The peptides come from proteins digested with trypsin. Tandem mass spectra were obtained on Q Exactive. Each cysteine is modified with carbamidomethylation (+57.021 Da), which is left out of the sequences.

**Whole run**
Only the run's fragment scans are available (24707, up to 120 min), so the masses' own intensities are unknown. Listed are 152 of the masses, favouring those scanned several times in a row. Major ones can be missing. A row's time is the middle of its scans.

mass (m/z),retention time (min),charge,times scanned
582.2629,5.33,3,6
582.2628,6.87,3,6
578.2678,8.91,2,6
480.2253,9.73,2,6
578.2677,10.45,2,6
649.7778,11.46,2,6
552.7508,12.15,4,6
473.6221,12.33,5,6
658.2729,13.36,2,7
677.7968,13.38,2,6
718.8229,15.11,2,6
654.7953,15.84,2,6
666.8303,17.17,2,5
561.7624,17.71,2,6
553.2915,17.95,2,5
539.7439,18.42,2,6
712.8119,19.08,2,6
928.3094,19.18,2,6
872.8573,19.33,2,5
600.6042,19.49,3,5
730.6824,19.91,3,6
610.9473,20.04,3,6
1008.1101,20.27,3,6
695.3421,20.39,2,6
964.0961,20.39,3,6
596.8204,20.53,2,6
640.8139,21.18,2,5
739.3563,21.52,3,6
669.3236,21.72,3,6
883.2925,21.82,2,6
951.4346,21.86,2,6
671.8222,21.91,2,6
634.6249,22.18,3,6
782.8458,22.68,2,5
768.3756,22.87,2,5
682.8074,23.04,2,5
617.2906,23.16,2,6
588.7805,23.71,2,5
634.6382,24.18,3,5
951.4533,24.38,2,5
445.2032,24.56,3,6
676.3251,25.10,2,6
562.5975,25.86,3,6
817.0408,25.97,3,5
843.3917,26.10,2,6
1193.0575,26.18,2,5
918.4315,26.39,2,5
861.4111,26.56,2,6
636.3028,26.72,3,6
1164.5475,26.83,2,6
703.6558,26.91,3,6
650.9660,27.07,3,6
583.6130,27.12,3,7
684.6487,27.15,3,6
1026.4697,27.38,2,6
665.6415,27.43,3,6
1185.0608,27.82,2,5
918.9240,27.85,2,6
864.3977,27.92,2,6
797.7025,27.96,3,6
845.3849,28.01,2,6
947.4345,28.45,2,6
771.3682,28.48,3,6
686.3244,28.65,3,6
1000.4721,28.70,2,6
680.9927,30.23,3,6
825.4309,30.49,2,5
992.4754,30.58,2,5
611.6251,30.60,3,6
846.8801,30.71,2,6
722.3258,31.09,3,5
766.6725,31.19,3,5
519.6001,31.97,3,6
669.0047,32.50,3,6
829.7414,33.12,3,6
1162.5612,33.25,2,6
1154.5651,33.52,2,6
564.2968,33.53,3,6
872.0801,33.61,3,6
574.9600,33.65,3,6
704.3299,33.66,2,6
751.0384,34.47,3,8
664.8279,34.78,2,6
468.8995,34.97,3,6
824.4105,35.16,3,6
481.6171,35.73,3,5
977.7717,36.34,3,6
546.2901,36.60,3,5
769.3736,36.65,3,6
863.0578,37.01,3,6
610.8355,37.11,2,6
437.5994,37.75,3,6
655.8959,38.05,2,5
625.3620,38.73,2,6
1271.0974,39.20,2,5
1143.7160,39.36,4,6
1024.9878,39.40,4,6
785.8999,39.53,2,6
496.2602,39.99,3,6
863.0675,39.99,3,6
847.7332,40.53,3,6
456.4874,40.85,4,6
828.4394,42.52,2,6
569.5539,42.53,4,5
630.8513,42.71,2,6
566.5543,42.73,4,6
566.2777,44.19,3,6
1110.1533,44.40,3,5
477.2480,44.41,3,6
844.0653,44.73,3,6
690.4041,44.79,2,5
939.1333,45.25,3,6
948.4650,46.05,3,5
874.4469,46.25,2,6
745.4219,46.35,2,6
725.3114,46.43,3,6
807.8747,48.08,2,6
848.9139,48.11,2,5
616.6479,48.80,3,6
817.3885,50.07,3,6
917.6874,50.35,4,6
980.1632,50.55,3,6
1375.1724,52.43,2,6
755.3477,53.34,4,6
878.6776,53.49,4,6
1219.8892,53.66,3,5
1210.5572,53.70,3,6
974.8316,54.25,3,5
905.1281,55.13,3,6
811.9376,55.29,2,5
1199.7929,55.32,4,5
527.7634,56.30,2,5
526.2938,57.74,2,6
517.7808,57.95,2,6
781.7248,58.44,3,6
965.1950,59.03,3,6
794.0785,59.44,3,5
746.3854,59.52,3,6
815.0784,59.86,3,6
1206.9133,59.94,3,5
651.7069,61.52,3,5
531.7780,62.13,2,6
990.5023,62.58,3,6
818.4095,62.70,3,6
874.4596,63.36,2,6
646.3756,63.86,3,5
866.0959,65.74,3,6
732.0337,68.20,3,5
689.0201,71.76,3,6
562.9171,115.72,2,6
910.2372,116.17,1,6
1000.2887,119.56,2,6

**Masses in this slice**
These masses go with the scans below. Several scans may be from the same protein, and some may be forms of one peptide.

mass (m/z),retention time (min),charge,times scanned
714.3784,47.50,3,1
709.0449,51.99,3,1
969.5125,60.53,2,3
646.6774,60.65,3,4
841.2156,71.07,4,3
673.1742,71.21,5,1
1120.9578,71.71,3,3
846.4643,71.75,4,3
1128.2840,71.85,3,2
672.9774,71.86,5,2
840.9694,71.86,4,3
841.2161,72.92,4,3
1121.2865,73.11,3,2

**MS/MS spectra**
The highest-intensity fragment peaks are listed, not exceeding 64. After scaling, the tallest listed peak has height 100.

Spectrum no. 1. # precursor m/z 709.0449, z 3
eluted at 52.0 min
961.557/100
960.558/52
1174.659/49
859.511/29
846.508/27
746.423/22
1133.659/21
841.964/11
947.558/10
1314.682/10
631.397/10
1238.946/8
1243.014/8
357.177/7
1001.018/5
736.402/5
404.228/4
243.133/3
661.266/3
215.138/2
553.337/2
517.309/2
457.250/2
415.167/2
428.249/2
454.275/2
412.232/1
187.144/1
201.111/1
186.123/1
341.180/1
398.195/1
Explained peaks: 187.144 -> a2; 215.138 -> b2; 841.964 -> y15++; 846.508 -> y7; 947.558 -> y8; 1133.659 -> y10
First choice: LTPMGEYTVSVTPDKLVFK
Estimated confidence: 90%

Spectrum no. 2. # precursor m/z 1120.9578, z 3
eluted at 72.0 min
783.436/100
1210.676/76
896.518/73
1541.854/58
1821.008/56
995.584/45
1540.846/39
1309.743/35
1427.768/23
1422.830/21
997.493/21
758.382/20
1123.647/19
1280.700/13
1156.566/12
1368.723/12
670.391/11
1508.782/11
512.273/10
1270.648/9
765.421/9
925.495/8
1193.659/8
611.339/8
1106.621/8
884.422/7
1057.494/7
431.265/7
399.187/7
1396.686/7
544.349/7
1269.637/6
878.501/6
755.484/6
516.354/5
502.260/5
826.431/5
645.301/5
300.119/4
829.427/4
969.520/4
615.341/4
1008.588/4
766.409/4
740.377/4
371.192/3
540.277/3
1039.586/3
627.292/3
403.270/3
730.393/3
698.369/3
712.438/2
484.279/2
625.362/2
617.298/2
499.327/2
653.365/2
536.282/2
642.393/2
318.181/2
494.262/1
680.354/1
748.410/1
Explained peaks: 300.119 -> internal-PSD; 318.181 -> internal-FLG; 371.192 -> y4-NH3; 399.187 -> internal-PSDV; 403.270 -> a4; 431.265 -> b4; 502.260 -> y5; 512.273 -> internal-PSDVL; 516.354 -> a5; 540.277 -> internal-PAINGS; 544.349 -> b5; 611.339 -> internal-PSDVLV; 615.341 -> y6; 712.438 -> b7; 765.421 -> y8-H2O; 766.409 -> y8-NH3; 783.436 -> y8; 878.501 -> y9-H2O; 896.518 -> y9; 995.584 -> y10; 1008.588 -> b11; 1106.621 -> y11-NH3; 1123.647 -> y11; 1193.659 -> y12-NH3; 1210.676 -> y12; 1280.700 -> b15; 1309.743 -> y13; 1422.830 -> y14; 1427.768 -> b16; 1540.846 -> b17; 1541.854 -> y33-H2O++; 1821.008 -> y18
First choice: IFLGLPAAPGAAGSGFIPSDVLVSQVLPAINGSPK
Estimated confidence: 90%

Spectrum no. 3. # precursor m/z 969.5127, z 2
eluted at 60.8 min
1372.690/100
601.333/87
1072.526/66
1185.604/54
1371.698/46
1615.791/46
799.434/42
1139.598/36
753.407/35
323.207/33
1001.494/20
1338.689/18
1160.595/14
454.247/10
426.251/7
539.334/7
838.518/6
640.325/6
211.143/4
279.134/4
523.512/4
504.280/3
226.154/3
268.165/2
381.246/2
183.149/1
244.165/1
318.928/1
Explained peaks: 183.149 -> a2; 211.143 -> b2; 226.154 -> internal-PK; 268.165 -> internal-PIG; 279.134 -> y2; 323.207 -> internal-PPK; 381.246 -> b4; 454.247 -> internal-PIGW; 504.280 -> y4; 601.333 -> y5; 640.325 -> internal-PIGWW; 753.407 -> b6; 799.434 -> y7; 1001.494 -> y9; 1072.526 -> y10; 1139.598 -> b10; 1185.604 -> y11; 1371.698 -> y12
First choice: IPIGWWIASDPTPPKPY
Estimated confidence: 99%

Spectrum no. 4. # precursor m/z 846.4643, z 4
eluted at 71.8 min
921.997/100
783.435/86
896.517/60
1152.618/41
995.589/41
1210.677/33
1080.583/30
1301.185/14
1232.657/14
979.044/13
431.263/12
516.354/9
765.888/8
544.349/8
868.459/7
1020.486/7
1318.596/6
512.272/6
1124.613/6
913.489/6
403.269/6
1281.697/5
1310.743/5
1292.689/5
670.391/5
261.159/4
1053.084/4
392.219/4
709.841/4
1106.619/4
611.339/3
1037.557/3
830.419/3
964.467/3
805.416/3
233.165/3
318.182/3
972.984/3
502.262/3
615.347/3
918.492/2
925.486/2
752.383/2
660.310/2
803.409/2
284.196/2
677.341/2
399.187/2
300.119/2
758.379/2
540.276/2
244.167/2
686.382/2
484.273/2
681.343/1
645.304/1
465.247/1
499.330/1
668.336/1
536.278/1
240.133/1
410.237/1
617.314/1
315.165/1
Explained peaks: 233.165 -> a2; 240.133 -> internal-PAA; 244.167 -> y2; 261.159 -> b2; 284.196 -> internal-LGL; 315.165 -> internal-VSQ; 318.182 -> internal-FLG; 392.219 -> y8++; 403.269 -> a4; 431.263 -> b4; 465.247 -> internal-PAAPGA; 502.262 -> y5; 516.354 -> a5; 540.276 -> internal-PAINGS; 544.349 -> b5; 615.347 -> y6; 686.382 -> y7; 783.435 -> y8; 896.517 -> y9; 913.489 -> y18-NH3++; 921.997 -> y18++; 995.589 -> y10; 1080.583 -> y21++; 1106.619 -> y11-NH3; 1152.618 -> y23++; 1210.677 -> y12
First choice: IFLGLPAAPGAAGSGFIPSDVLVSQVLPAINGSPK plus a sodium ion in place of a proton (+21.982 Da), site not determined
Estimated confidence: 40%

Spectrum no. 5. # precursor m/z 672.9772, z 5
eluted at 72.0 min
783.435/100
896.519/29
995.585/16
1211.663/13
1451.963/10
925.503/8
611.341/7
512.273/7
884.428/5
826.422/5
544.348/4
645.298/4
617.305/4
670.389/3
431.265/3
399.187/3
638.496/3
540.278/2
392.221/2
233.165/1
Same neutral mass as scan 2, at another charge and at about the same time. Shared peaks include scan 2's b4, b5, y8, y9 and y10.
Explained peaks: 233.165 -> a2; 392.221 -> y8++; 399.187 -> internal-PSDV; 431.265 -> b4; 512.273 -> internal-PSDVL; 540.278 -> internal-PAINGS; 544.348 -> b5; 611.341 -> internal-PSDVLV; 783.435 -> y8; 896.519 -> y9; 995.585 -> y10
First choice: IFLGLPAAPGAAGSGFIPSDVLVSQVLPAINGSPK
Estimated confidence: 60%

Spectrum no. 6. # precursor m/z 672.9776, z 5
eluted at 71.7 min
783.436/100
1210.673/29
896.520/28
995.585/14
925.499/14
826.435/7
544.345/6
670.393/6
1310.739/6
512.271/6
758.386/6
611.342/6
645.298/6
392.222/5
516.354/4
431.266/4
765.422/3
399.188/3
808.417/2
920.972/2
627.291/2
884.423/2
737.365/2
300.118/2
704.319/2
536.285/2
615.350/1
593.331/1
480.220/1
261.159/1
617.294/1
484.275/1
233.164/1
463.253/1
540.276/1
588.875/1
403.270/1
The same neutral mass as scan 2, at another charge and at about the same time. Recurring here: that scan's b4, b5, y6, y8, y9, y10 and y12.
Explained peaks: 233.164 -> a2; 261.159 -> b2; 300.118 -> internal-PSD; 392.222 -> y8++; 399.188 -> internal-PSDV; 403.270 -> a4; 431.266 -> b4; 512.271 -> internal-PSDVL; 516.354 -> a5; 540.276 -> internal-PAINGS; 544.345 -> b5; 611.342 -> internal-PSDVLV; 615.350 -> y6; 765.422 -> y8-H2O; 783.436 -> y8; 896.520 -> y9; 995.585 -> y10; 1210.673 -> y12
First choice: IFLGLPAAPGAAGSGFIPSDVLVSQVLPAINGSPK
Estimated confidence: 60%

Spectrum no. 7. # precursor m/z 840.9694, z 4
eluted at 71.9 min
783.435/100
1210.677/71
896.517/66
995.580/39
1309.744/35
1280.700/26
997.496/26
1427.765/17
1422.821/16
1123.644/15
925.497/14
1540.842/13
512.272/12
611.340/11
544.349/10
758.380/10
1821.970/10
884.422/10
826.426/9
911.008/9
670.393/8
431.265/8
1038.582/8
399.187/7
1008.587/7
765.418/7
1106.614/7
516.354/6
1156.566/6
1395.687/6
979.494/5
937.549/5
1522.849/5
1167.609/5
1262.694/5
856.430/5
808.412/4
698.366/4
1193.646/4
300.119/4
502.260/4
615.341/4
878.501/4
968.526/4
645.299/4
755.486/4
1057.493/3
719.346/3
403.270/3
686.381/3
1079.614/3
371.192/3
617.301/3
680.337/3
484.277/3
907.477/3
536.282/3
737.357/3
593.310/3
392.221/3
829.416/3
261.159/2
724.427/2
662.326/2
Same neutral mass as scan 2, at another charge and at about the same time. The peaks in common include scan 2's y6, y8, y9, y10, y11, y12, y13 and y14.
Explained peaks: 261.159 -> b2; 300.119 -> internal-PSD; 371.192 -> y4-NH3; 392.221 -> y8++; 399.187 -> internal-PSDV; 403.270 -> a4; 431.265 -> b4; 502.260 -> y5; 512.272 -> internal-PSDVL; 516.354 -> a5; 544.349 -> b5; 611.340 -> internal-PSDVLV; 615.341 -> y6; 686.381 -> y7; 765.418 -> y8-H2O; 783.435 -> y8; 878.501 -> y9-H2O; 896.517 -> y9; 911.008 -> y18++; 937.549 -> b10; 995.580 -> y10; 1008.587 -> b11; 1079.614 -> b12; 1106.614 -> y11-NH3; 1123.644 -> y11; 1193.646 -> y12-NH3; 1210.677 -> y12; 1262.694 -> b15-H2O; 1280.700 -> b15; 1309.744 -> y13; 1422.821 -> y14; 1427.765 -> b16; 1522.849 -> b17-H2O; 1540.842 -> b17
First choice: IFLGLPAAPGAAGSGFIPSDVLVSQVLPAINGSPK
Estimated confidence: 99%

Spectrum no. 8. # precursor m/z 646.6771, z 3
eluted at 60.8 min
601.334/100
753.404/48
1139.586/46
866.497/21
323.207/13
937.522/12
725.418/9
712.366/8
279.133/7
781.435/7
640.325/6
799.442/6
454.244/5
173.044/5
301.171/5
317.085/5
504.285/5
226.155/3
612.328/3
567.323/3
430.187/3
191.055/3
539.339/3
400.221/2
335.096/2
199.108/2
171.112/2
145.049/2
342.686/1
Same neutral mass as scan 3, in a different charge state and at about the same time. The peaks in common include scan 3's b6, b10, y2, y4, y5 and y7.
Explained peaks: 171.112 -> internal-IG; 199.108 -> internal-PT; 226.155 -> internal-PK; 279.133 -> y2; 301.171 -> y5++; 323.207 -> internal-PPK; 342.686 -> y6-H2O++; 400.221 -> y7++; 430.187 -> internal-GWW; 454.244 -> internal-PIGW; 504.285 -> y4; 567.323 -> b5; 601.334 -> y5; 640.325 -> internal-PIGWW; 753.404 -> b6; 781.435 -> y7-H2O; 799.442 -> y7; 866.497 -> b7; 937.522 -> b8; 1139.586 -> b10
First choice: IPIGWWIASDPTPPKPY
Estimated confidence: 99%

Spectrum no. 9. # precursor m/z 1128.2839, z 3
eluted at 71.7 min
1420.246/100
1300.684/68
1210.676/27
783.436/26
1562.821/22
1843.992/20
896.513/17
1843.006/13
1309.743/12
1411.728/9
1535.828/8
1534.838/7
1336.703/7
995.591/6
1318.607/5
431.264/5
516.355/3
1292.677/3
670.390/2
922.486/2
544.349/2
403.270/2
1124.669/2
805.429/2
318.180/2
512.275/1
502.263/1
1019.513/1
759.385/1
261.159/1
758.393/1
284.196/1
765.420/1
Explained peaks: 261.159 -> b2; 284.196 -> internal-LGL; 318.180 -> internal-FLG; 403.270 -> a4; 431.264 -> b4; 502.263 -> y5; 516.355 -> a5; 544.349 -> b5; 765.420 -> y8-H2O; 783.436 -> y8; 896.513 -> y9; 995.591 -> y10; 1210.676 -> y12; 1300.684 -> y27++; 1309.743 -> y13; 1411.728 -> y30-NH3++; 1420.246 -> y30++; 1843.006 -> y18
First choice: IFLGLPAAPGAAGSGFIPSDVLVSQVLPAINGSPK with a sodium ion in place of a proton (+21.982 Da); the site is not settled
Estimated confidence: 40%

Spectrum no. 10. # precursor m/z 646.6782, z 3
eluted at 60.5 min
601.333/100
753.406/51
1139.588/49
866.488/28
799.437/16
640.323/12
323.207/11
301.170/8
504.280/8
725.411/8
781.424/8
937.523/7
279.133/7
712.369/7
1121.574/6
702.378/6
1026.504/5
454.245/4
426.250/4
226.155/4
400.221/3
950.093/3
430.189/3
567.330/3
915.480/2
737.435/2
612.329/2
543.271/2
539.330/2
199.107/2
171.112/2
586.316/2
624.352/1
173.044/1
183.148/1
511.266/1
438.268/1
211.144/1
Same neutral mass as scan 3, in a different charge state and at about the same time. Shared peaks include that scan's b2, b6, b10, y2, y4, y5 and y7.
Explained peaks: 171.112 -> internal-IG; 183.148 -> a2; 199.107 -> internal-PT; 211.144 -> b2; 226.155 -> internal-PK; 279.133 -> y2; 301.170 -> y5++; 323.207 -> internal-PPK; 400.221 -> y7++; 430.189 -> internal-GWW; 454.245 -> internal-PIGW; 504.280 -> y4; 539.330 -> a5; 543.271 -> internal-IGWW; 567.330 -> b5; 601.333 -> y5; 640.323 -> internal-PIGWW; 702.378 -> y6; 725.411 -> a6; 753.406 -> b6; 781.424 -> y7-H2O; 799.437 -> y7; 866.488 -> b7; 937.523 -> b8; 1121.574 -> b10-H2O; 1139.588 -> b10
First choice: IPIGWWIASDPTPPKPY
Estimated confidence: 99%

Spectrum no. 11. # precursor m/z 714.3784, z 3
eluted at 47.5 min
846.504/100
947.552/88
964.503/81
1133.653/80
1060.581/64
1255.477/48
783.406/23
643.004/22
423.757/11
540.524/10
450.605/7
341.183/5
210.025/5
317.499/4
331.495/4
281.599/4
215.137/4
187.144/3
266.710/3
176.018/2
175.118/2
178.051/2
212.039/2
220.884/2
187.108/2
Relative to scan 1, this peptide measures about 16.00 Da heavier. Recurring here: scan 1's b2, y7, y8 and y10.
Explained peaks: 187.108 -> internal-VS; 187.144 -> a2; 215.137 -> b2; 341.183 -> internal-PDK; 423.757 -> y7++; 846.504 -> y7; 947.552 -> y8; 1133.653 -> y10
First choice: LTPM(+15.99)GEYTVSVTPDKLVFK
Estimated confidence: 60%

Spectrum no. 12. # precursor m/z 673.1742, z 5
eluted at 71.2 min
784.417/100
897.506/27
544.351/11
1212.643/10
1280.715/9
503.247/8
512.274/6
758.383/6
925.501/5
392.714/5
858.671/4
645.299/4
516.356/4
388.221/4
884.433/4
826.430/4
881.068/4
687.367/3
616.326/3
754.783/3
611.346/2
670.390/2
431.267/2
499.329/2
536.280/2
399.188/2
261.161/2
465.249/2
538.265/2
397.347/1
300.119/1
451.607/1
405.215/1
Compared with scan 2, the neutral mass is about 0.98 Da heavier. Recurring here: scan 2's b4, b5 and b15. Shifted by that mass: that scan's y5 to 503.247, y6 to 616.326, y8 to 784.417, y9 to 897.506.
Explained peaks: 261.161 -> b2; 300.119 -> internal-PSD; 388.221 -> y4; 392.714 -> y8++; 399.188 -> internal-PSDV; 405.215 -> internal-SGFI; 431.267 -> b4; 465.249 -> internal-PAAPGA; 503.247 -> y5; 512.274 -> internal-PSDVL; 516.356 -> a5; 544.351 -> b5; 616.326 -> y6; 687.367 -> y7; 784.417 -> y8; 897.506 -> y9; 1280.715 -> b15
First choice: IFLGLPAAPGAAGSGFIPSDVLVSQVLPAIN(+0.98)GSPK
Estimated confidence: 90%

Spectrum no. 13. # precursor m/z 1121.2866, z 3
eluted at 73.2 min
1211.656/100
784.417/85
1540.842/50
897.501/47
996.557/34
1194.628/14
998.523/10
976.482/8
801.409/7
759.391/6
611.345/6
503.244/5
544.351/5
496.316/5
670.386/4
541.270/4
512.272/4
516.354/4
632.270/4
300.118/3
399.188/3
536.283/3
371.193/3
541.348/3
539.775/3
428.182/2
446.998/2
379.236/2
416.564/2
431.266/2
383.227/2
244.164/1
The same neutral mass as scan 12, at another charge, but 2 min later. The peaks in common include that scan's b4, b5, y5, y8 and y9.
Explained peaks: 244.164 -> y2; 300.118 -> internal-PSD; 371.193 -> y4-NH3; 399.188 -> internal-PSDV; 431.266 -> b4; 503.244 -> y5; 512.272 -> internal-PSDVL; 516.354 -> a5; 544.351 -> b5; 784.417 -> y8; 897.501 -> y9; 996.557 -> y10; 1194.628 -> y12-NH3; 1211.656 -> y12; 1540.842 -> b17
First choice: IFLGLPAAPGAAGSGFIPSDVLVSQVLPAIN(+0.98)GSPK
Estimated confidence: 75%

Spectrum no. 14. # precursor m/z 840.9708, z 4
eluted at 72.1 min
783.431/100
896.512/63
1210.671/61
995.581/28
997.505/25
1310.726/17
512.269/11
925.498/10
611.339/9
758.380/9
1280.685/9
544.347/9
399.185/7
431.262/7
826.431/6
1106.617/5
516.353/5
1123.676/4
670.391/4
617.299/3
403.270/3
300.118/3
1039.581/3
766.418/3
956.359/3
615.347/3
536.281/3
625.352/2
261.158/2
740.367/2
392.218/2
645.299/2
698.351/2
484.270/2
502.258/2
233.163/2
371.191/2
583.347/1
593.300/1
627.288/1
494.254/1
The same neutral mass as scan 2, in a different charge state and at about the same time. Shared peaks include that scan's b5, b15, y5, y6, y8, y9, y10 and y12.
Explained peaks: 233.163 -> a2; 261.158 -> b2; 300.118 -> internal-PSD; 371.191 -> y4-NH3; 392.218 -> y8++; 399.185 -> internal-PSDV; 403.270 -> a4; 431.262 -> b4; 502.258 -> y5; 512.269 -> internal-PSDVL; 516.353 -> a5; 544.347 -> b5; 611.339 -> internal-PSDVLV; 615.347 -> y6; 783.431 -> y8; 896.512 -> y9; 995.581 -> y10; 1106.617 -> y11-NH3; 1210.671 -> y12; 1280.685 -> b15
First choice: IFLGLPAAPGAAGSGFIPSDVLVSQVLPAINGSPK
Estimated confidence: 90%

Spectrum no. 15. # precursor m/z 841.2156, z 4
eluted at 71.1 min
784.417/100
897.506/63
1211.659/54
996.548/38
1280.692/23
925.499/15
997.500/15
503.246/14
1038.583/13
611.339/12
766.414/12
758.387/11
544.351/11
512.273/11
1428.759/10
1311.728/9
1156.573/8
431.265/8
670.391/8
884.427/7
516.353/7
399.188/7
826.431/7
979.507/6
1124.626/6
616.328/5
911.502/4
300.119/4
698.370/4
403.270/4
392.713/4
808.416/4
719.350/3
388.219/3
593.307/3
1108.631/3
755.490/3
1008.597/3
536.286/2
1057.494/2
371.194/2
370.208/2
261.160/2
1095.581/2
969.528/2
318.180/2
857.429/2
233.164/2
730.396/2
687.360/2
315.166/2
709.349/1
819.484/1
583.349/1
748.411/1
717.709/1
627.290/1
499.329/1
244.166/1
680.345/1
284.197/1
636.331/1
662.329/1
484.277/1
The same neutral mass as scan 12, at another charge and at about the same time. The peaks in common include that scan's b15, y4, y5, y6, y7, y8, y8++ and y9.
Explained peaks: 233.164 -> a2; 244.166 -> y2; 261.160 -> b2; 284.197 -> internal-LGL; 300.119 -> internal-PSD; 315.166 -> internal-VSQ; 318.180 -> internal-FLG; 370.208 -> y4-H2O; 371.194 -> y4-NH3; 388.219 -> y4; 392.713 -> y8++; 399.188 -> internal-PSDV; 403.270 -> a4; 431.265 -> b4; 503.246 -> y5; 512.273 -> internal-PSDVL; 516.353 -> a5; 544.351 -> b5; 611.339 -> internal-PSDVLV; 616.328 -> y6; 687.360 -> y7; 766.414 -> y8-H2O; 784.417 -> y8; 897.506 -> y9; 911.502 -> y18++; 1008.597 -> b11; 1124.626 -> y11; 1211.659 -> y12; 1280.692 -> b15
First choice: IFLGLPAAPGAAGSGFIPSDVLVSQVLPAIN(+0.98)GSPK
Estimated confidence: 90%

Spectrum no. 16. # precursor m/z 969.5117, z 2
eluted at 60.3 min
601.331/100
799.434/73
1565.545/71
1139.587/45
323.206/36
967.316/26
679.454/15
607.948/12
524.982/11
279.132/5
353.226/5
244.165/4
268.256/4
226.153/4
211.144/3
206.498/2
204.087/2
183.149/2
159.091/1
Same neutral mass as scan 8, at another charge. Shared peaks include scan 8's b10, y2, y5 and y7.
Explained peaks: 159.091 -> W immonium; 183.149 -> a2; 211.144 -> b2; 226.153 -> internal-PK; 279.132 -> y2; 323.206 -> internal-PPK; 601.331 -> y5; 799.434 -> y7; 1139.587 -> b10
First choice: IPIGWWIASDPTPPKPY
Estimated confidence: 75%

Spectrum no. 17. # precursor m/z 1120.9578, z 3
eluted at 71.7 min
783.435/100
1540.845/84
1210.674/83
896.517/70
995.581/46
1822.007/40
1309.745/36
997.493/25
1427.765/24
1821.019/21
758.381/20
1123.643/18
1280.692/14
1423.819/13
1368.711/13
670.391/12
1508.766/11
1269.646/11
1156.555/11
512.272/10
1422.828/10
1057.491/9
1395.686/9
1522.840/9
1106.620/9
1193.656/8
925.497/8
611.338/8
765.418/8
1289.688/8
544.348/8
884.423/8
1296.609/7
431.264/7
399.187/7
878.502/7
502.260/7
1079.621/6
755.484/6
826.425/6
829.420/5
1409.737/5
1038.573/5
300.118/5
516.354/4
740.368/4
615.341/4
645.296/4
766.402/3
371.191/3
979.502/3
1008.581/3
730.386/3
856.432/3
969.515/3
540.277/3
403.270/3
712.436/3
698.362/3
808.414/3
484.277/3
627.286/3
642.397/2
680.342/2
Same precursor as scan 2 and at about the same time. Shared peaks include that scan's y8, y9, y10, y11, y12, y13, y14 and y18.
Explained peaks: 300.118 -> internal-PSD; 371.191 -> y4-NH3; 399.187 -> internal-PSDV; 403.270 -> a4; 431.264 -> b4; 502.260 -> y5; 512.272 -> internal-PSDVL; 516.354 -> a5; 540.277 -> internal-PAINGS; 544.348 -> b5; 611.338 -> internal-PSDVLV; 615.341 -> y6; 712.436 -> b7; 765.418 -> y8-H2O; 766.402 -> y8-NH3; 783.435 -> y8; 878.502 -> y9-H2O; 896.517 -> y9; 995.581 -> y10; 1008.581 -> b11; 1079.621 -> b12; 1106.620 -> y11-NH3; 1123.643 -> y11; 1193.656 -> y12-NH3; 1210.674 -> y12; 1280.692 -> b15; 1289.688 -> y27++; 1309.745 -> y13; 1422.828 -> y14; 1423.819 -> y14 iso1; 1427.765 -> b16; 1522.840 -> b17-H2O; 1540.845 -> b17; 1821.019 -> y18; 1822.007 -> y18 iso1
First choice: IFLGLPAAPGAAGSGFIPSDVLVSQVLPAINGSPK
Estimated confidence: 99%

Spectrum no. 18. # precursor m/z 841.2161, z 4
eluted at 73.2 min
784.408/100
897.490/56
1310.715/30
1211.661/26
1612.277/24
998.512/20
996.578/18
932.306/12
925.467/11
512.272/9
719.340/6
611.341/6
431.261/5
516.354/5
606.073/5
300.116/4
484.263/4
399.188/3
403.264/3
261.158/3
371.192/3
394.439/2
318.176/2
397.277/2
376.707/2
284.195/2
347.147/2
The same neutral mass as scan 12, in a different charge state, but 2 min later. Recurring here: that scan's b2, b4, y8 and y9.
Explained peaks: 261.158 -> b2; 284.195 -> internal-LGL; 300.116 -> internal-PSD; 318.176 -> internal-FLG; 371.192 -> y4-NH3; 403.264 -> a4; 431.261 -> b4; 784.408 -> y8; 897.490 -> y9; 996.578 -> y10; 1211.661 -> y12; 1310.715 -> y13
First choice: IFLGLPAAPGAAGSGFIPSDVLVSQVLPAIN(+0.98)GSPK
Estimated confidence: 50%

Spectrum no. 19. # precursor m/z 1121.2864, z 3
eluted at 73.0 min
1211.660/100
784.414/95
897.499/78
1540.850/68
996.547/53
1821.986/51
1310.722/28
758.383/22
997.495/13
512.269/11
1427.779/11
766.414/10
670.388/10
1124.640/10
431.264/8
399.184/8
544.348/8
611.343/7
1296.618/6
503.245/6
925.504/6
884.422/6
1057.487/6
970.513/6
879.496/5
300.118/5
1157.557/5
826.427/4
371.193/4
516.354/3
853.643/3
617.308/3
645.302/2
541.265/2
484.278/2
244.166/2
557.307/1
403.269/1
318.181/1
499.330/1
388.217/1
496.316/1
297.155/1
The same neutral mass as scan 12, at another charge, but 2 min later. Recurring here: scan 12's b4, b5, y4, y5, y8 and y9.
Explained peaks: 244.166 -> y2; 297.155 -> internal-AAPG; 300.118 -> internal-PSD; 318.181 -> internal-FLG; 371.193 -> y4-NH3; 388.217 -> y4; 399.184 -> internal-PSDV; 403.269 -> a4; 431.264 -> b4; 503.245 -> y5; 512.269 -> internal-PSDVL; 516.354 -> a5; 544.348 -> b5; 611.343 -> internal-PSDVLV; 766.414 -> y8-H2O; 784.414 -> y8; 879.496 -> y9-H2O; 897.499 -> y9; 1124.640 -> y11; 1211.660 -> y12; 1310.722 -> y13; 1427.779 -> b16; 1540.850 -> b17; 1821.986 -> y18
First choice: IFLGLPAAPGAAGSGFIPSDVLVSQVLPAIN(+0.98)GSPK
Estimated confidence: 90%

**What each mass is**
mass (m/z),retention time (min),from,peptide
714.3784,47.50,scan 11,LTPM(+15.99)GEYTVSVTPDKLVFK (uncertain)
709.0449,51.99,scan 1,LTPMGEYTVSVTPDKLVFK
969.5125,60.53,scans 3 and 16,IPIGWWIASDPTPPKPY
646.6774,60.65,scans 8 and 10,IPIGWWIASDPTPPKPY
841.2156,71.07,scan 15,IFLGLPAAPGAAGSGFIPSDVLVSQVLPAIN(+0.98)GSPK
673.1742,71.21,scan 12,IFLGLPAAPGAAGSGFIPSDVLVSQVLPAIN(+0.98)GSPK
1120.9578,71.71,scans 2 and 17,IFLGLPAAPGAAGSGFIPSDVLVSQVLPAINGSPK
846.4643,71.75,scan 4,"IFLGLPAAPGAAGSGFIPSDVLVSQVLPAINGSPK and a sodium ion in place of a proton (+21.982 Da), position not fixed by the fragments (only a guess)"
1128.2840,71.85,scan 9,"IFLGLPAAPGAAGSGFIPSDVLVSQVLPAINGSPK and a sodium ion in place of a proton (+21.982 Da), position not fixed by the fragments (only a guess)"
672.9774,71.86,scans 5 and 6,IFLGLPAAPGAAGSGFIPSDVLVSQVLPAINGSPK (uncertain)
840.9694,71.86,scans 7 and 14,IFLGLPAAPGAAGSGFIPSDVLVSQVLPAINGSPK
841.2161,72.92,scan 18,IFLGLPAAPGAAGSGFIPSDVLVSQVLPAIN(+0.98)GSPK (uncertain)
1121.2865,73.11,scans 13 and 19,IFLGLPAAPGAAGSGFIPSDVLVSQVLPAIN(+0.98)GSPK